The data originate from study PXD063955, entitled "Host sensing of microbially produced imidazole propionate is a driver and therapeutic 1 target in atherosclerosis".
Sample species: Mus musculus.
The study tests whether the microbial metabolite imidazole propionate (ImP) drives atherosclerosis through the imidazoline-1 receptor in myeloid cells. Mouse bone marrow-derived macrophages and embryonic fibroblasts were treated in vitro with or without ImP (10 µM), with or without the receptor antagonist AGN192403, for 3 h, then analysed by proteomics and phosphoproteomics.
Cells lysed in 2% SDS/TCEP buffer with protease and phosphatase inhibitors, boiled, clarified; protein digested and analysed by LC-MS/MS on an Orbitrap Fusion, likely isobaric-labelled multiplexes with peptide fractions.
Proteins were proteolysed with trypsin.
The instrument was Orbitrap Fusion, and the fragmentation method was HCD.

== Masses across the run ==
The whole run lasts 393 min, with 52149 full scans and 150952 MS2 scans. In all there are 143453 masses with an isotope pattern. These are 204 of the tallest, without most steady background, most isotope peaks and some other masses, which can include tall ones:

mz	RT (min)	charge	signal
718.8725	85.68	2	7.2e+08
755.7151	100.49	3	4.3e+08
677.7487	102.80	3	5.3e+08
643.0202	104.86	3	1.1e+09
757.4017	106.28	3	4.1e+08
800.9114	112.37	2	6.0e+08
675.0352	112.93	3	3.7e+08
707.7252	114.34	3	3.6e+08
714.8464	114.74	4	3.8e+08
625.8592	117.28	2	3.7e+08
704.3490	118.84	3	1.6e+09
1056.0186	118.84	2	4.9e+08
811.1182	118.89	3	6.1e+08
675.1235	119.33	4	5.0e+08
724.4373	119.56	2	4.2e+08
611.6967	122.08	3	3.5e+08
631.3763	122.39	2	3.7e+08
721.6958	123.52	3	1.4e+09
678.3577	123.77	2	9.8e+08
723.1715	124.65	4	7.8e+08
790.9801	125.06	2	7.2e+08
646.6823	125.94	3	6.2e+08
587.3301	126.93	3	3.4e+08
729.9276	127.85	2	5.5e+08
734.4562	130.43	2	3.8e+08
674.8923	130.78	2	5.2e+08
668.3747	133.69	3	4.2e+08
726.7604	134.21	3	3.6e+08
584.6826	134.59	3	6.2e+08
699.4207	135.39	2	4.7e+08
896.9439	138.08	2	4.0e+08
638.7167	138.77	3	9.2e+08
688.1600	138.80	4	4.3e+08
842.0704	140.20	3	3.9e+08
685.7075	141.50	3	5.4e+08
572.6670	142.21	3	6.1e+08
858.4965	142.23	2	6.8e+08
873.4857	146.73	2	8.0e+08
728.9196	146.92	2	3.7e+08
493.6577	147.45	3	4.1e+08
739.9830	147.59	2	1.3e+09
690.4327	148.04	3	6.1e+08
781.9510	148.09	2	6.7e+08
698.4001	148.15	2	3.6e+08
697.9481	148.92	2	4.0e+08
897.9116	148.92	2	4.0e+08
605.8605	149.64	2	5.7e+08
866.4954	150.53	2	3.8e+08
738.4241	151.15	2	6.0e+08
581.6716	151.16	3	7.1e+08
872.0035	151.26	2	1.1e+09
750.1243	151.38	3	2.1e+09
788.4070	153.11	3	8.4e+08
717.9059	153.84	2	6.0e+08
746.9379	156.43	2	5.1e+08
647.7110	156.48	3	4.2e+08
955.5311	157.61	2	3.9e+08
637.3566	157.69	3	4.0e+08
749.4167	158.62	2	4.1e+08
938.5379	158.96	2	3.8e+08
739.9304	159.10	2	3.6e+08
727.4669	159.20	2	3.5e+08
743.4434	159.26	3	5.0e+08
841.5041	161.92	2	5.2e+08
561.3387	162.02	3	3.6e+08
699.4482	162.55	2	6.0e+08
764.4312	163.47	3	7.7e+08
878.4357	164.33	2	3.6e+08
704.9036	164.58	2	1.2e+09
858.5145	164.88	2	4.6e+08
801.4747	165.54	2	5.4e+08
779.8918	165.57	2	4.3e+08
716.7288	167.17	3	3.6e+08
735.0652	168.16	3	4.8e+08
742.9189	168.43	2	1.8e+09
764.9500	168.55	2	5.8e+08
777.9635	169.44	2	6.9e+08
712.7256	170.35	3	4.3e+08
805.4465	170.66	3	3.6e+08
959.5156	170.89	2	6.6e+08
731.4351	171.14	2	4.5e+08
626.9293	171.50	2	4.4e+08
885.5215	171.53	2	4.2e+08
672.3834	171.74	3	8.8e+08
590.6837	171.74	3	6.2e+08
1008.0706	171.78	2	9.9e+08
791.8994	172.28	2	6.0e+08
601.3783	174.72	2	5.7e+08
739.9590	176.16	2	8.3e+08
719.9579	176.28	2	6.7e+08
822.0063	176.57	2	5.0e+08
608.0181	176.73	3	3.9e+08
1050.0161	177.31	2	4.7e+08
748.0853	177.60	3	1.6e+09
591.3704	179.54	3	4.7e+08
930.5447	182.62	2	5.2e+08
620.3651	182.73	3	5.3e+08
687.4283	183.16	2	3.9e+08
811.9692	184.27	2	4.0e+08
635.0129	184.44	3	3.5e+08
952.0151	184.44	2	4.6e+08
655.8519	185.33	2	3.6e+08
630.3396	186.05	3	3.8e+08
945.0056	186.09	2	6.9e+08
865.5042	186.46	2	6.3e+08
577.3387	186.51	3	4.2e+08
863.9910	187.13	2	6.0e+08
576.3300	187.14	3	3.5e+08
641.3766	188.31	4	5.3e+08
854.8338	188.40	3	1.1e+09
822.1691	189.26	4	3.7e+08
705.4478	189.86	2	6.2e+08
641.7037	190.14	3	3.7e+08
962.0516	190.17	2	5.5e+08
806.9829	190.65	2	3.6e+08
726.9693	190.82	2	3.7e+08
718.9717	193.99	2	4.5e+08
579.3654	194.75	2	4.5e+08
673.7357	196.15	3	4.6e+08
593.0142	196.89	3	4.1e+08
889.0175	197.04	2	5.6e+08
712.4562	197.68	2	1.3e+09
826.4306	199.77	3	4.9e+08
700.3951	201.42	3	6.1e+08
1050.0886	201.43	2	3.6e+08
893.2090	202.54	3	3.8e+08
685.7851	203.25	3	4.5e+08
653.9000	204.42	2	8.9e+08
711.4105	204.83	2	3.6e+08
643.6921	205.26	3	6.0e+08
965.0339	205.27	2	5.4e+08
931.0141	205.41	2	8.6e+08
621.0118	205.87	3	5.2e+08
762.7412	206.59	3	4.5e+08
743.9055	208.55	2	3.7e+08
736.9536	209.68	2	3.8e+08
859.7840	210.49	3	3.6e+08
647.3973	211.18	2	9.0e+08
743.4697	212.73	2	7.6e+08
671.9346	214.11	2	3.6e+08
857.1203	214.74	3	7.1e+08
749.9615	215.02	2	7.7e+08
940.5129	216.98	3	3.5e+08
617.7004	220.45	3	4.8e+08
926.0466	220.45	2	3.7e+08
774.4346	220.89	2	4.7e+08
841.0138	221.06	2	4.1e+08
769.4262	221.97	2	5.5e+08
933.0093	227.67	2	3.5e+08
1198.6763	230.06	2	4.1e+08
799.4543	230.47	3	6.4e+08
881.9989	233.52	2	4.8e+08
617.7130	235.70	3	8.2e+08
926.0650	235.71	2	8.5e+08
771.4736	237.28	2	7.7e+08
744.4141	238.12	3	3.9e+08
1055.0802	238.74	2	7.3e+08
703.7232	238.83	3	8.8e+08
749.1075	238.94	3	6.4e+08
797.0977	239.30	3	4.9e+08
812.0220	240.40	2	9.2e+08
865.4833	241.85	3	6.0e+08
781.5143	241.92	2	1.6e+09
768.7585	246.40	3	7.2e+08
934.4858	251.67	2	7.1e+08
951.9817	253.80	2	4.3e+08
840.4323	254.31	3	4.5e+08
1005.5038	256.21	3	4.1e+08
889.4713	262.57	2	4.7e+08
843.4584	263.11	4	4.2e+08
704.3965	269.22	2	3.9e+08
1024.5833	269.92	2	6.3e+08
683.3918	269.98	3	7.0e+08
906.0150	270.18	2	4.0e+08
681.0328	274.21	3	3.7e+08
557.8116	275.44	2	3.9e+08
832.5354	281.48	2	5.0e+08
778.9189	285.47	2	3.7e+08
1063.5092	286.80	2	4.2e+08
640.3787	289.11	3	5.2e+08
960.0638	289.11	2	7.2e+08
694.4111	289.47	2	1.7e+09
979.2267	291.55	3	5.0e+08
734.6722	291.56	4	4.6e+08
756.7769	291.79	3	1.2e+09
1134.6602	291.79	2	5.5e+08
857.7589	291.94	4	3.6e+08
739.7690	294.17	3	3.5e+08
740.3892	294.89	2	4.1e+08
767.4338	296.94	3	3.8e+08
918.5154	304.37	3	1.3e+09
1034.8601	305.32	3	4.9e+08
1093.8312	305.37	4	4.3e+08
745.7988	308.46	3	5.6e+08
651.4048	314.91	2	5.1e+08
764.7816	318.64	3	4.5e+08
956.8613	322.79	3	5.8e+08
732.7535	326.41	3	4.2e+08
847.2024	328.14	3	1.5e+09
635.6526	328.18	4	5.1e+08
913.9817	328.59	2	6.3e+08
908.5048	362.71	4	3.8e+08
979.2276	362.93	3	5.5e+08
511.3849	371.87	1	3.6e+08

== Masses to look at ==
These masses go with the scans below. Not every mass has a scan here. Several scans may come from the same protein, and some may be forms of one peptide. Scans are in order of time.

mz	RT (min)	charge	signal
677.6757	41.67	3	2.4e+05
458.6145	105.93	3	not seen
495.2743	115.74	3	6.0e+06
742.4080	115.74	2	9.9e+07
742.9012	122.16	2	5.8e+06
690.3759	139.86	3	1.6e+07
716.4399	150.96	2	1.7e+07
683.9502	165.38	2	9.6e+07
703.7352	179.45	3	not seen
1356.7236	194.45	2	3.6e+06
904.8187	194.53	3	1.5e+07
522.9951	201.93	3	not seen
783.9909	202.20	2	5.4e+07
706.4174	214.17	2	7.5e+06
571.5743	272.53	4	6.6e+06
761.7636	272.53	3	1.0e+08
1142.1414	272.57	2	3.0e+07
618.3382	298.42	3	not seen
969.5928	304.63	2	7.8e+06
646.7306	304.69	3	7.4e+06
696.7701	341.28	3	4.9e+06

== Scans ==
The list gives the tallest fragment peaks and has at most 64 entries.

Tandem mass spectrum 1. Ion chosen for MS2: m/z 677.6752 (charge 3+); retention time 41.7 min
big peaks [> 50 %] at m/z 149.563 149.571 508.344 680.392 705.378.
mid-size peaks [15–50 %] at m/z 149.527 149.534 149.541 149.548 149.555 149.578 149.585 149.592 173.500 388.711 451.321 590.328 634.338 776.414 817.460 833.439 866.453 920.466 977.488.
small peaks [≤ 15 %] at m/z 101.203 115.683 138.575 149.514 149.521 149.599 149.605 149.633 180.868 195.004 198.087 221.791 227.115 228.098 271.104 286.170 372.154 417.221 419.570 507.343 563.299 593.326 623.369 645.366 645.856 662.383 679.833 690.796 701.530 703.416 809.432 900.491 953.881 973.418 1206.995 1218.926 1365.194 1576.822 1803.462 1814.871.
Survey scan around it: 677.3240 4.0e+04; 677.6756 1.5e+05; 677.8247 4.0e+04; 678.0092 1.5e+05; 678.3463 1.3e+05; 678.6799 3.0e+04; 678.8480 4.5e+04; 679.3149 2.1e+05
Assigned peaks: 451.321 = y1 +K(+304.21) | 508.344 = y2 +G | 623.369 = y3 +D | 680.392 = y4 +G | 809.432 = y5 +E | 866.453 = y6 +G | 563.299 = b2 +(+304.21)-EE | 634.338 = b3 +A | 705.378 = b4 +A | 776.414 = b5 +A | 833.439 = b6 +G | 920.466 = b7 +S | 977.488 = b8 +G | 662.383 = y4-H2O
Sequence: (+304.21)-EEAAAGSGSTGEGDGK(+304.21) (99%)
Source protein: 26S proteasome non-ATPase regulatory subunit 3 (Psmd3, P14685)

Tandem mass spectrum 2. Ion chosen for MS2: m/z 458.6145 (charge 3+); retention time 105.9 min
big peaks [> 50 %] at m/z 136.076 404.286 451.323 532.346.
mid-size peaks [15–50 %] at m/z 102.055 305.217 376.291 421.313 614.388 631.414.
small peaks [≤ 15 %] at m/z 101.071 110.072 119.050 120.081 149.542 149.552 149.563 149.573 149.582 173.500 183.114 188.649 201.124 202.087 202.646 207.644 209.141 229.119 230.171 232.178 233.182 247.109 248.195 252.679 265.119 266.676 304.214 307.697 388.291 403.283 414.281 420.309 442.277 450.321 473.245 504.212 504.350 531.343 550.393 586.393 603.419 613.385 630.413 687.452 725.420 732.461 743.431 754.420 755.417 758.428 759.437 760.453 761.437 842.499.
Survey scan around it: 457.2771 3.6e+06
Assigned peaks: no assignments
Sequence: none found

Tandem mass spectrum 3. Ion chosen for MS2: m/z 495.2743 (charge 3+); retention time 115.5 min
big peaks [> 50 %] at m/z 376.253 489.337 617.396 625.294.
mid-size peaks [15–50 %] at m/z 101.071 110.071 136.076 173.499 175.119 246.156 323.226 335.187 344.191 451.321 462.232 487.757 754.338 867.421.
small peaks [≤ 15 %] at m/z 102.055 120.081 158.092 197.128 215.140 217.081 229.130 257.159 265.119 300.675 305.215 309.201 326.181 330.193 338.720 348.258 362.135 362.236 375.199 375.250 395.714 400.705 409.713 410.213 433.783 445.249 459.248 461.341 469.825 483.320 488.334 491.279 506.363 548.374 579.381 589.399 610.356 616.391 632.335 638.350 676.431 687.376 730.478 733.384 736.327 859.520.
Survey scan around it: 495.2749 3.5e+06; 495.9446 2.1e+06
Assigned peaks: 175.119 = y1 +R | 246.156 = y2 +A | 375.199 = y3 +E | 462.232 = y4 +S | 625.294 = y5 +Y | 754.338 = y6 +E | 867.421 = y7 +L | 376.253 = b1 +(+304.21)-A | 489.337 = b2 +I | 617.396 = b3 +Q | 730.478 = b4 +L | 859.520 = b5 +E | 158.092 = y1-NH3 | 229.130 = y2-NH3 | 736.327 = y6-H2O | 348.258 = a1 | 461.341 = a2 | 589.399 = a3 | 217.081 = internal SE | 101.071 = Q immonium | 102.055 = E immonium | 136.076 = Y immonium | 305.215 = intact tag
Sequence: (+304.21)-AIQLEYSEAR (99%)
Source protein: 26S proteasome non-ATPase regulatory subunit 3 (Psmd3, P14685)

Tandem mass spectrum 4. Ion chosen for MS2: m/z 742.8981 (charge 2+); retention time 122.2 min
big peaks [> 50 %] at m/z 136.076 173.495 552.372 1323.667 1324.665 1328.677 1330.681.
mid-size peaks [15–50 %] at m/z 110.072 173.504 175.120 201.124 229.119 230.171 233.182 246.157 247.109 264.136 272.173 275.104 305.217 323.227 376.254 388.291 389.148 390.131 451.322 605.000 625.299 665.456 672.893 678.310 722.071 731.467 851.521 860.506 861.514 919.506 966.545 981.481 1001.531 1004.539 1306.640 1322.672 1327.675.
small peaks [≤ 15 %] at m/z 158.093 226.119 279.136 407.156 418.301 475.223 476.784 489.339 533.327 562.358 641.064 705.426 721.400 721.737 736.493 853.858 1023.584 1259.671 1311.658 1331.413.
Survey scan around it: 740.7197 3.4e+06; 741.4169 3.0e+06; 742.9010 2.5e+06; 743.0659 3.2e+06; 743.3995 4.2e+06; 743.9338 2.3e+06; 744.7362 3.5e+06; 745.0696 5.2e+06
Relative to scan 3, this peptide measures about 0.98 Da heavier. Recurring here: that scan's b1, b2, y1, y2 and y5. Shifted by that mass: that scan's b4 to 731.467, b5 to 860.506.
Assigned peaks: 175.120 = y1 +R | 246.157 = y2 +A | 625.299 = y5 +YSE | 376.254 = b1 +(+304.21)-A | 489.339 = b2 +I | 731.467 = b4 +Q(+0.98)L | 860.506 = b5 +E | 1023.584 = b6 +Y | 158.093 = y1-NH3 | 136.076 = Y immonium | 305.217 = intact tag | 861.514 = b5 isotope
Sequence: (+304.21)-AIQ(+0.98)LEYSEAR (85%); or something unlisted (15%)
Source protein: 26S proteasome non-ATPase regulatory subunit 3 (Psmd3, P14685)

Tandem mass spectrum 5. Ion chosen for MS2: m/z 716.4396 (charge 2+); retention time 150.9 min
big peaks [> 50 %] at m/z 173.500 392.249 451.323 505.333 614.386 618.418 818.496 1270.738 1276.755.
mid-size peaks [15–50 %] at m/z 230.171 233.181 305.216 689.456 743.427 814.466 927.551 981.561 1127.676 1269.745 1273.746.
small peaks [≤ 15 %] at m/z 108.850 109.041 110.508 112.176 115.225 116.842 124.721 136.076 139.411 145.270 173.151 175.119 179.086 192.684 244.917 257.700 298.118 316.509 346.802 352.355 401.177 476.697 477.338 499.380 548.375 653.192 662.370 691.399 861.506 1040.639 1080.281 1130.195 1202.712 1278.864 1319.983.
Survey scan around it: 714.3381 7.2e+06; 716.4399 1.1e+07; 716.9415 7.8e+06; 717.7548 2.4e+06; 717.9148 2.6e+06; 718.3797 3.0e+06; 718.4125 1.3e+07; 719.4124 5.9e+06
Assigned peaks: 451.323 = y1 +K(+304.21) | 614.386 = y2 +Y | 743.427 = y3 +E | 814.466 = y4 +A | 927.551 = y5 +L | 1040.639 = y6 +I | 392.249 = b1 +(+304.21)-S | 505.333 = b2 +I | 618.418 = b3 +L | 689.456 = b4 +A | 818.496 = b5 +E | 981.561 = b6 +Y | 477.338 = a2 | 136.076 = Y immonium | 305.216 = intact tag
Sequence: (+304.21)-SILAEYK(+304.21) (99%)
Source protein: Developmentally-regulated GTP-binding protein 1 (Drg1, P32233)

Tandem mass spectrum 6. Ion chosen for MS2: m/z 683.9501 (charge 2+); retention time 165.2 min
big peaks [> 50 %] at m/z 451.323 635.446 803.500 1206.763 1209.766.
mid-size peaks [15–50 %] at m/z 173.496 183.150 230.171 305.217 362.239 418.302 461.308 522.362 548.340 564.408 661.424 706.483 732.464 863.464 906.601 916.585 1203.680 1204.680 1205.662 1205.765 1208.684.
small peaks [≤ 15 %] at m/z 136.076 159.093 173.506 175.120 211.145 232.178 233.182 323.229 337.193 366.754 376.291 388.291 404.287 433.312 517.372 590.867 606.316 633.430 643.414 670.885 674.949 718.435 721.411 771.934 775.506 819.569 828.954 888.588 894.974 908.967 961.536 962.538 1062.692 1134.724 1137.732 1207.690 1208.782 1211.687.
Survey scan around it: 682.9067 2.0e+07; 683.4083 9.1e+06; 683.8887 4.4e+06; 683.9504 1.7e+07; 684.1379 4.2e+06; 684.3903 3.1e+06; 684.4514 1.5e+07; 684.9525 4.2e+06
Assigned peaks: 451.323 = y1 +K(+304.21) | 564.408 = y2 +L | 635.446 = y3 +A | 706.483 = y4 +A | 819.569 = y5 +L | 906.601 = y6 +S | 461.308 = b1 +(+304.21)-R | 548.340 = b2 +S | 661.424 = b3 +L | 732.464 = b4 +A | 803.500 = b5 +A | 916.585 = b6 +L | 888.588 = y6-H2O | 643.414 = b3-H2O | 433.312 = a1 | 633.430 = a3 | 775.506 = a5 | 674.949 = p-H2O^2 | 305.217 = intact tag
Sequence: (+304.21)-RSLAALK(+304.21) (85%); or something unlisted (15%)
Source protein: WD repeat-containing protein 7 (Wdr7, Q920I9)

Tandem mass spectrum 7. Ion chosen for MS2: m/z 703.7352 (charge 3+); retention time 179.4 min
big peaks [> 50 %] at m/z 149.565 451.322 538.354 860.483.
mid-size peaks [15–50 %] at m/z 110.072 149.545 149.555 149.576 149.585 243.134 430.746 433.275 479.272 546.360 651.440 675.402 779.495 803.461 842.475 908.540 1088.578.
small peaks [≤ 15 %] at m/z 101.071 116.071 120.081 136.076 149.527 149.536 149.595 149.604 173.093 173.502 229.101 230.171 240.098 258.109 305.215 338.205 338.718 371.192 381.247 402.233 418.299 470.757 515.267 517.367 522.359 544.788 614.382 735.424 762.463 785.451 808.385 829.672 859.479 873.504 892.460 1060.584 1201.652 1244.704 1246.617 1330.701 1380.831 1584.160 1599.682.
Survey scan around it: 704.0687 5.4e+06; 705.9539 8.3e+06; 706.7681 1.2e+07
Assigned peaks: 451.322 = y1 +K(+304.21) | 538.354 = y2 +S | 651.440 = y3 +L | 779.495 = y4 +Q | 908.540 = y5 +E | 433.275 = b1 +(+304.21)-Q | 546.360 = b2 +L | 675.402 = b3 +E | 803.461 = b4 +Q | 860.483 = b5 +G | 1088.578 = b7 +PM | 1201.652 = b8 +I | 1330.701 = b9 +E | 762.463 = y4-NH3 | 381.247 = y4-H2O^2 | 785.451 = b4-H2O | 842.475 = b5-H2O | 1060.584 = a7 | 229.101 = internal PM | 240.098 = internal EQ-H2O | 243.134 = internal LE | 258.109 = internal EQ | 371.192 = internal LEQ | 101.071 = Q immonium | 305.215 = intact tag
Sequence: (+304.21)-QLEQGPMIEQLSK(+304.21) (99%)
Source protein: Large ribosomal subunit protein mL42 (Mrpl42, Q9CPV3)

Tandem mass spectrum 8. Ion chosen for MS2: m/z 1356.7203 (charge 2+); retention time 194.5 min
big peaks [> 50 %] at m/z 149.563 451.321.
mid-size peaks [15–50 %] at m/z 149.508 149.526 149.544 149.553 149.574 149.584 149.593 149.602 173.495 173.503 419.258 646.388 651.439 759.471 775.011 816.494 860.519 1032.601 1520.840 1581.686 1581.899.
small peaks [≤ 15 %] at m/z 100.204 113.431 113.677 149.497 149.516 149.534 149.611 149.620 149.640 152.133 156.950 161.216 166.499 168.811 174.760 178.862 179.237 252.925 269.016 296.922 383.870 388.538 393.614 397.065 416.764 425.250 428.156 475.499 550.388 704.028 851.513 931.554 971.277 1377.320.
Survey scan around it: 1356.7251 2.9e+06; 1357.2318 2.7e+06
Assigned peaks: 451.321 = y1 +K(+304.21) | 550.388 = y2 +V | 651.439 = y3 +T | 851.513 = y5 +AE | 419.258 = b2 +(+304.21)-GG | 646.388 = b4 +IN | 759.471 = b5 +L | 860.519 = b6 +T | 931.554 = b7 +A | 1032.601 = b8 +T
Sequence: (+304.21)-GGINLTATC(+57.02)PQSELDAETVK(+304.21) (99%)
Source protein: Developmentally-regulated GTP-binding protein 1 (Drg1, P32233)

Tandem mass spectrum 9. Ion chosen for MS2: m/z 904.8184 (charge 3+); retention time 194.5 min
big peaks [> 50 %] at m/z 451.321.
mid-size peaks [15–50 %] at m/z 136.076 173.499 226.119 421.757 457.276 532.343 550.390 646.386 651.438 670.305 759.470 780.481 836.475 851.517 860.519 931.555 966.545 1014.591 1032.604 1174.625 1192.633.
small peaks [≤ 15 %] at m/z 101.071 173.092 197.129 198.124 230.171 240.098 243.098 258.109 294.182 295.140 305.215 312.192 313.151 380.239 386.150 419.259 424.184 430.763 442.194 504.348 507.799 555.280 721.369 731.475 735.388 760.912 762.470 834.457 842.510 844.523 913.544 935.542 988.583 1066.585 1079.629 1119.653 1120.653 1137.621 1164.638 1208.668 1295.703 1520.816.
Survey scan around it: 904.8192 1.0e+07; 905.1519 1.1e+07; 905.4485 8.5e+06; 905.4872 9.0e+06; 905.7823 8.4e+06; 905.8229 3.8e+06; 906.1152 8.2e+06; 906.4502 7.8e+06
Same neutral mass as scan 8, at another charge and at about the same time. Recurring here: that scan's b5, b6, b7, b8, y1, y2, y3 and y5.
Assigned peaks: 451.321 = y1 +K(+304.21) | 550.390 = y2 +V | 651.438 = y3 +T | 780.481 = y4 +E | 851.517 = y5 +A | 966.545 = y6 +D | 1079.629 = y7 +L | 1208.668 = y8 +E | 1295.703 = y9 +S | 1520.816 = y11 +PQ | 760.912 = y11^2 | 419.259 = b2 +(+304.21)-GG | 532.343 = b3 +I | 646.386 = b4 +N | 759.470 = b5 +L | 860.519 = b6 +T | 931.555 = b7 +A | 1032.604 = b8 +T | 1192.633 = b9 +C(+57.02) | 762.470 = y4-H2O | 842.510 = b6-H2O | 913.544 = b7-H2O | 1014.591 = b8-H2O | 1174.625 = b9-H2O | 504.348 = a3 | 731.475 = a5 | 1164.638 = a9 | 173.092 = internal TA | 198.124 = internal PQ-CO | 226.119 = internal PQ | 295.140 = internal PQS-H2O | 313.151 = internal PQS | 386.150 = internal C(+57.02)PQ | 442.194 = internal PQSE | 555.280 = internal PQSEL | 670.305 = internal PQSELD | 101.071 = Q immonium | 305.215 = intact tag
Sequence: (+304.21)-GGINLTATC(+57.02)PQSELDAETVK(+304.21) (99%)
Source protein: Developmentally-regulated GTP-binding protein 1 (Drg1, P32233)
Another precursor seems to contribute: (+304.21)-SVDDYQEC(+57.02)YLAMVPSHAVVAR (3+), giving 721.369 = b4 | 836.475 = y8 | 935.542 = y9 | 1066.585 = y10 | 1137.621 = y11

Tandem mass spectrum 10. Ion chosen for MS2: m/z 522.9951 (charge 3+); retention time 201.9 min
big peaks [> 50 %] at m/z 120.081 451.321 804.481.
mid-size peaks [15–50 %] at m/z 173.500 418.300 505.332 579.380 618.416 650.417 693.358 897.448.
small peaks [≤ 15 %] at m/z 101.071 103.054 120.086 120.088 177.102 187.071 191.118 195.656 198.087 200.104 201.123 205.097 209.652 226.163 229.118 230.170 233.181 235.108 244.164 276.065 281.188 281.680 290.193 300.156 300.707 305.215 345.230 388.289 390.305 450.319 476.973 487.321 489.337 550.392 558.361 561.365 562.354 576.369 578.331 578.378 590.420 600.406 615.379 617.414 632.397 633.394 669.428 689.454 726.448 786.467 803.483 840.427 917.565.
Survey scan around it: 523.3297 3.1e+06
Assigned peaks: 451.321 = y1 +K(+304.21) | 226.163 = y1^2 | 579.380 = y2 +Q | 290.193 = y2^2 | 650.417 = y3 +A | 418.300 = b1 +(+304.21)-I | 505.332 = b2 +S | 618.416 = b3 +L | 689.454 = b4 +A | 804.481 = b5 +D | 917.565 = b6 +I | 562.354 = y2-NH3 | 281.680 = y2-NH3^2 | 633.394 = y3-NH3 | 487.321 = b2-H2O | 600.406 = b3-H2O | 786.467 = b5-H2O | 390.305 = a1 | 590.420 = a3 | 187.071 = internal AD | 200.104 = internal AQ | 201.123 = internal SL | 229.118 = internal DI | 300.156 = internal LAD | 101.071 = Q immonium | 305.215 = intact tag
Sequence: (+304.21)-ISLADIAQK(+304.21) (99%)
Source protein: 26S proteasome non-ATPase regulatory subunit 3 (Psmd3, P14685)

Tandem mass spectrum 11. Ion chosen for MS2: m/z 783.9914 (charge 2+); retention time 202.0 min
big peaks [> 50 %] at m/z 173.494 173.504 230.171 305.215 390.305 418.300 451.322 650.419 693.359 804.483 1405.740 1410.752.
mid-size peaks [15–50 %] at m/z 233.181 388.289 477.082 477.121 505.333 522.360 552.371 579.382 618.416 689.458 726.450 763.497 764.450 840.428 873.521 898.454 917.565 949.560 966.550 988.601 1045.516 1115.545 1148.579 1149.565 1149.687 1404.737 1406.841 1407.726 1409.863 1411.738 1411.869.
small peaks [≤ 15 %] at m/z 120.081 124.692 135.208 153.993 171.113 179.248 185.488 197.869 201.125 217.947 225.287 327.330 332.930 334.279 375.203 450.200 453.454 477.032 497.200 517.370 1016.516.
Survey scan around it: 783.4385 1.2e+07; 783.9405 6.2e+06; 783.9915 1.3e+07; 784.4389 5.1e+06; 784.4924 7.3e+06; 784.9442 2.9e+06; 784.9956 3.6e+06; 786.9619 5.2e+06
The same neutral mass as scan 10, in a different charge state and at about the same time. Recurring here: that scan's b2, b3, b4, b5, b6, y1, y2 and y3.
Assigned peaks: 451.322 = y1 +K(+304.21) | 579.382 = y2 +Q | 650.419 = y3 +A | 763.497 = y4 +I | 949.560 = y6 +AD | 1149.687 = y8 +SL | 418.300 = b1 +(+304.21)-I | 505.333 = b2 +S | 618.416 = b3 +L | 689.458 = b4 +A | 804.483 = b5 +D | 917.565 = b6 +I | 988.601 = b7 +A | 390.305 = a1 | 305.215 = intact tag
Sequence: (+304.21)-ISLADIAQK(+304.21) (99%)
Source protein: 26S proteasome non-ATPase regulatory subunit 3 (Psmd3, P14685)
Another precursor seems to contribute: (+304.21)-IC(+57.02)DFGFAK(+304.21) (2+), giving 522.360 = y2 | 693.359 = b3 | 726.450 = y4 | 840.428 = b4 | 873.521 = y5 | 1148.579 = y7

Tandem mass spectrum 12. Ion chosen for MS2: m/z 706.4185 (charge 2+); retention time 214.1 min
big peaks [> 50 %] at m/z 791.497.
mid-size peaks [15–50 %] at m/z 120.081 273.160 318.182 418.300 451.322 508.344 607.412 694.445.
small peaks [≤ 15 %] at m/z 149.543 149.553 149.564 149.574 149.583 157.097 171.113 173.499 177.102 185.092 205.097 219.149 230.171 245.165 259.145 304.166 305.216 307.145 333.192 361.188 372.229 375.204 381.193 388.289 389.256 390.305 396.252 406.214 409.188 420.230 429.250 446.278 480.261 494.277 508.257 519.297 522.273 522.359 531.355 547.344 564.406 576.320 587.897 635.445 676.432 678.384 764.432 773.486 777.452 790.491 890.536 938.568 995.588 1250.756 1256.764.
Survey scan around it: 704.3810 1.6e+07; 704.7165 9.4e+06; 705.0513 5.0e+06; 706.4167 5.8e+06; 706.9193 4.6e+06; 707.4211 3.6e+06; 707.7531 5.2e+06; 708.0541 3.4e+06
Assigned peaks: 451.322 = y1 +K(+304.21) | 508.344 = y2 +G | 607.412 = y3 +V | 694.445 = y4 +S | 791.497 = y5 +P | 396.252 = y5^2 | 938.568 = y6 +F | 995.588 = y7 +G | 171.113 = b2 +IG | 318.182 = b3 +F | 676.432 = y4-H2O | 773.486 = y5-H2O | 157.097 = internal VG | 177.102 = internal GF-CO | 185.092 = internal PS | 205.097 = internal GF | 304.166 = internal GFV | 361.188 = internal GFVG | 120.081 = F immonium | 305.216 = intact tag
Sequence: IGFVGFPSVGK(+304.21) (99%)
Source protein: Developmentally-regulated GTP-binding protein 1 (Drg1, P32233)

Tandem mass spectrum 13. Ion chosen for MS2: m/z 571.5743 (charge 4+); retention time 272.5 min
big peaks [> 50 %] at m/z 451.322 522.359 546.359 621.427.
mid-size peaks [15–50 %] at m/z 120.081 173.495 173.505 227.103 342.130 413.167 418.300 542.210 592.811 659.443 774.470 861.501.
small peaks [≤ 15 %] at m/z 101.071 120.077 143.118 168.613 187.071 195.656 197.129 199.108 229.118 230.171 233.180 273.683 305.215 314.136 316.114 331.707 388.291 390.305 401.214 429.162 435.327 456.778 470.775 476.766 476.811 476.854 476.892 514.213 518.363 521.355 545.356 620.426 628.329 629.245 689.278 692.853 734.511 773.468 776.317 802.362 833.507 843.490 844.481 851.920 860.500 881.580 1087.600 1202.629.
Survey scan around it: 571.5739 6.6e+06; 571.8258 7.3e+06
Assigned peaks: 451.322 = y1 +K(+304.21) | 522.359 = y2 +A | 621.427 = y3 +V | 734.511 = y4 +I | 881.580 = y5 +F | 418.300 = b1 +(+304.21)-L | 546.359 = b2 +Q | 659.443 = b3 +L | 774.470 = b4 +D | 861.501 = b5 +S | 1087.600 = b7 +PE | 1202.629 = b8 +D | 843.490 = b5-H2O | 844.481 = b5-NH3 | 390.305 = a1 | 518.363 = a2 | 833.507 = a5 | 187.071 = internal DA | 199.108 = internal PE-CO | 227.103 = internal PE | 229.118 = internal LD | 314.136 = internal SPE | 316.114 = internal EDA | 342.130 = internal PED | 413.167 = internal PEDA | 429.162 = internal DSPE | 542.210 = internal PEDAE | 689.278 = internal PEDAEF | 101.071 = Q immonium | 120.081 = F immonium | 305.215 = intact tag
Sequence: (+304.21)-LQLDSPEDAEFIVAK(+304.21) (99%)
Source protein: 26S proteasome non-ATPase regulatory subunit 3 (Psmd3, P14685)

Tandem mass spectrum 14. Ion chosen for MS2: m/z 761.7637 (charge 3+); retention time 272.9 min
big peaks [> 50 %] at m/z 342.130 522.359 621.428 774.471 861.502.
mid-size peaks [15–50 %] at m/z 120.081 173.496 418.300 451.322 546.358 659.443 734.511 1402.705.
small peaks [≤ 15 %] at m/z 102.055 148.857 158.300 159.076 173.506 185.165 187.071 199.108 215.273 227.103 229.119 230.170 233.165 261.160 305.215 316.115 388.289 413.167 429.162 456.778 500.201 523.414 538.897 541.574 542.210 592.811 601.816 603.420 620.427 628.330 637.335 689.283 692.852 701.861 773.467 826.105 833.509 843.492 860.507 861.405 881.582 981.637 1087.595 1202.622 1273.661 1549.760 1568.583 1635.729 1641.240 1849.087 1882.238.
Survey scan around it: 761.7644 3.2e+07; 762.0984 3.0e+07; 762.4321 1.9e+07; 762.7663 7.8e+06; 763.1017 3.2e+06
Same neutral mass as scan 13, in a different charge state and at about the same time. Shared peaks include scan 13's b5, b7, b8, y1, y2, y3, y4 and y5.
Assigned peaks: 451.322 = y1 +K(+304.21) | 522.359 = y2 +A | 621.428 = y3 +V | 734.511 = y4 +I | 881.582 = y5 +F | 418.300 = b1 +(+304.21)-L | 546.358 = b2 +Q | 659.443 = b3 +L | 774.471 = b4 +D | 861.502 = b5 +S | 1087.595 = b7 +PE | 1202.622 = b8 +D | 1273.661 = b9 +A | 1402.705 = b10 +E | 603.420 = y3-H2O | 843.492 = b5-H2O | 833.509 = a5 | 159.076 = internal DA-CO | 187.071 = internal DA | 199.108 = internal PE-CO | 227.103 = internal PE | 229.119 = internal LD | 233.165 = internal FI-CO | 261.160 = internal FI | 316.115 = internal EDA | 342.130 = internal PED | 413.167 = internal PEDA | 429.162 = internal DSPE | 542.210 = internal PEDAE | 689.283 = internal PEDAEF | 102.055 = E immonium | 120.081 = F immonium | 305.215 = intact tag
Sequence: (+304.21)-LQLDSPEDAEFIVAK(+304.21) (99%)
Source protein: 26S proteasome non-ATPase regulatory subunit 3 (Psmd3, P14685)

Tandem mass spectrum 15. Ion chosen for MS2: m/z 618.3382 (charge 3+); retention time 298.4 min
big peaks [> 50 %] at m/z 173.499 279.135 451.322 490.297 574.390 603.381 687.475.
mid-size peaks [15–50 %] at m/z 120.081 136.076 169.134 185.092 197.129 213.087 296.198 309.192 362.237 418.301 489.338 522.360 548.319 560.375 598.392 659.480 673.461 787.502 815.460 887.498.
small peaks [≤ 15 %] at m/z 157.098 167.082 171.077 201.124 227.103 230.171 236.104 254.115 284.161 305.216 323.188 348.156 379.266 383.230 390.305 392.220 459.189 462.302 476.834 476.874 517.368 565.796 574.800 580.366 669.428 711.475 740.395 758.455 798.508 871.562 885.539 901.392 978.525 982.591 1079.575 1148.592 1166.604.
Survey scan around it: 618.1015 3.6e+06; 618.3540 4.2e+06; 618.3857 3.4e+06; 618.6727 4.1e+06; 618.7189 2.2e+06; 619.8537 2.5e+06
Assigned peaks: 279.135 = y2 +PY | 392.220 = y3 +L | 362.237 = b1 +(+304.21)-G | 490.297 = b2 +Q | 603.381 = b3 +L | 815.460 = b5 +PD | 978.525 = b6 +Y | 1079.575 = b7 +T | 1166.604 = b8 +S | 1148.592 = b8-H2O | 462.302 = a2 | 284.161 = internal SPV | 296.198 = internal PVV | 383.230 = internal SPVV | 136.076 = Y immonium | 305.216 = intact tag
Sequence: (+304.21)-GQLPDYTSPVVLPY (99%)
Source protein: Developmentally-regulated GTP-binding protein 1 (Drg1, P32233)

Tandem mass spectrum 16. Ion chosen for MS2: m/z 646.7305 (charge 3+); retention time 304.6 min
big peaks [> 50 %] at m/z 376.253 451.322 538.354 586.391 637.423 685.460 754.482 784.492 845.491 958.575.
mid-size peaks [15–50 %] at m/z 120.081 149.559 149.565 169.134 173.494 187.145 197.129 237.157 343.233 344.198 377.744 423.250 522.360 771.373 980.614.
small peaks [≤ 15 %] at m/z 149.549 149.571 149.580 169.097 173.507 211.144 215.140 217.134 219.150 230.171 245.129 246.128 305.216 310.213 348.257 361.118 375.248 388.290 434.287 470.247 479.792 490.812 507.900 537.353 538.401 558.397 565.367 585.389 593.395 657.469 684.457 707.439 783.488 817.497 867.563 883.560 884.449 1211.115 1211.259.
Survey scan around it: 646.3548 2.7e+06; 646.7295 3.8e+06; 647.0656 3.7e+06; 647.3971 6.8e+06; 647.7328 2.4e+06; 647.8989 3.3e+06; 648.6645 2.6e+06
Assigned peaks: 451.322 = y1 +K(+304.21) | 538.354 = y2 +S | 637.423 = y3 +V | 784.492 = y4 +F | 883.560 = y5 +V | 980.614 = y6 +P | 490.812 = y6^2 | 376.253 = b1 +(+304.21)-A | 586.391 = b3 +PL | 685.460 = b4 +V | 845.491 = b5 +C(+57.02) | 958.575 = b6 +L | 310.213 = y3-H2O^2 | 348.257 = a1 | 558.397 = a3 | 657.469 = a4 | 817.497 = a5 | 169.134 = internal PV-CO | 197.129 = internal PV | 211.144 = internal PL | 344.198 = internal PVF | 470.247 = internal PLVC(+57.02) | 120.081 = F immonium | 305.216 = intact tag
Sequence: (+304.21)-APLVC(+57.02)LPVFVSK(+304.21) (99%)
Source protein: Ester hydrolase C11orf54 homolog (Q91V76)

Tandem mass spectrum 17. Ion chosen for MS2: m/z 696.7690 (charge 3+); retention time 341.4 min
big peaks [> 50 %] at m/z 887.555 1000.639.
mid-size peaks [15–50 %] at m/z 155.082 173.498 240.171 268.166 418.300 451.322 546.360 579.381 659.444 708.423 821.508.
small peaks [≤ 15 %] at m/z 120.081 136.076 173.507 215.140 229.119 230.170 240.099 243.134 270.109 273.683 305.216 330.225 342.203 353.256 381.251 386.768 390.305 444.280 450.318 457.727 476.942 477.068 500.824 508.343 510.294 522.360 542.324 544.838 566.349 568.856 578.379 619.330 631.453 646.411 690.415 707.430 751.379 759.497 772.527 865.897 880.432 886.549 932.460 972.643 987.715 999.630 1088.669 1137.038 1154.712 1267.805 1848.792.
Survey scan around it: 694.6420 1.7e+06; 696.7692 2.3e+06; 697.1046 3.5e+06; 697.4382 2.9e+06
Assigned peaks: 451.322 = y1 +K(+304.21) | 522.360 = y2 +A | 579.381 = y3 +G | 708.423 = y4 +E | 821.508 = y5 +I | 1088.669 = y8 +PGI | 544.838 = y8^2 | 418.300 = b1 +(+304.21)-I | 546.360 = b2 +Q | 659.444 = b3 +L | 772.527 = b4 +L | 887.555 = b5 +D | 1000.639 = b6 +L | 1154.712 = b8 +PG | 1267.805 = b9 +I | 690.415 = y4-H2O | 390.305 = a1 | 631.453 = a3 | 972.643 = a6 | 155.082 = internal PG | 215.140 = internal IE-CO | 229.119 = internal LD | 243.134 = internal IE | 268.166 = internal LPG | 342.203 = internal LLD | 381.251 = internal LPGI | 510.294 = internal PGIIE | 305.216 = intact tag
Sequence: (+304.21)-IQLLDLPGIIEGAK(+304.21) (99%)
Source protein: Developmentally-regulated GTP-binding protein 1 (Drg1, P32233)

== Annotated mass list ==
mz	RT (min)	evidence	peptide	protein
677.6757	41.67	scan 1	(+304.21)-EEAAAGSGSTGEGDGK(+304.21)	Psmd3
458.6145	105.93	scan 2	unassigned	-
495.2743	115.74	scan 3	(+304.21)-AIQLEYSEAR	Psmd3
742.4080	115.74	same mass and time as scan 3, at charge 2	(+304.21)-AIQLEYSEAR	Psmd3
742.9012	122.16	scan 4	(+304.21)-AIQ(+0.98)LEYSEAR	Psmd3
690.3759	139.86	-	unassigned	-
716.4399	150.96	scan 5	(+304.21)-SILAEYK(+304.21)	Drg1
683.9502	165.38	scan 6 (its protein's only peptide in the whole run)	(+304.21)-RSLAALK(+304.21)	Wdr7 (rests on one peptide)
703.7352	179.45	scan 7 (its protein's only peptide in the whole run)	(+304.21)-QLEQGPMIEQLSK(+304.21)	Mrpl42 (rests on one peptide)
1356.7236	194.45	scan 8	(+304.21)-GGINLTATC(+57.02)PQSELDAETVK(+304.21)	Drg1
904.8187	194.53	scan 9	(+304.21)-GGINLTATC(+57.02)PQSELDAETVK(+304.21)	Drg1
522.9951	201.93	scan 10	(+304.21)-ISLADIAQK(+304.21)	Psmd3
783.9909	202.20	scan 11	(+304.21)-ISLADIAQK(+304.21)	Psmd3
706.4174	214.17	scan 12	IGFVGFPSVGK(+304.21)	Drg1
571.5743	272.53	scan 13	(+304.21)-LQLDSPEDAEFIVAK(+304.21)	Psmd3
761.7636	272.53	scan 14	(+304.21)-LQLDSPEDAEFIVAK(+304.21)	Psmd3
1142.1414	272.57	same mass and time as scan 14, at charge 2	(+304.21)-LQLDSPEDAEFIVAK(+304.21)	Psmd3
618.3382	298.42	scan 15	(+304.21)-GQLPDYTSPVVLPY	Drg1
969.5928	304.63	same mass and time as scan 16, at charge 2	(+304.21)-APLVC(+57.02)LPVFVSK(+304.21)	Ester hydrolase C11orf54 homolog (Q91V76)
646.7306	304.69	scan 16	(+304.21)-APLVC(+57.02)LPVFVSK(+304.21)	Ester hydrolase C11orf54 homolog (Q91V76)
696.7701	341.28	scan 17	(+304.21)-IQLLDLPGIIEGAK(+304.21)	Drg1

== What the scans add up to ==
- Scans 1, 3, 4, 10, 11, 13 and 14: 4 peptides of 26S proteasome non-ATPase regulatory subunit 3 (Psmd3, P14685). These scans cover residues 37-52, 293-302 and 413-436 of its 530 residues.
- Scans 5, 8, 9, 12, 15 and 17: 5 peptides of Developmentally-regulated GTP-binding protein 1 (Drg1, P32233). These scans cover residues 67-77, 113-126, 187-213 and 300-313 of its 367 residues.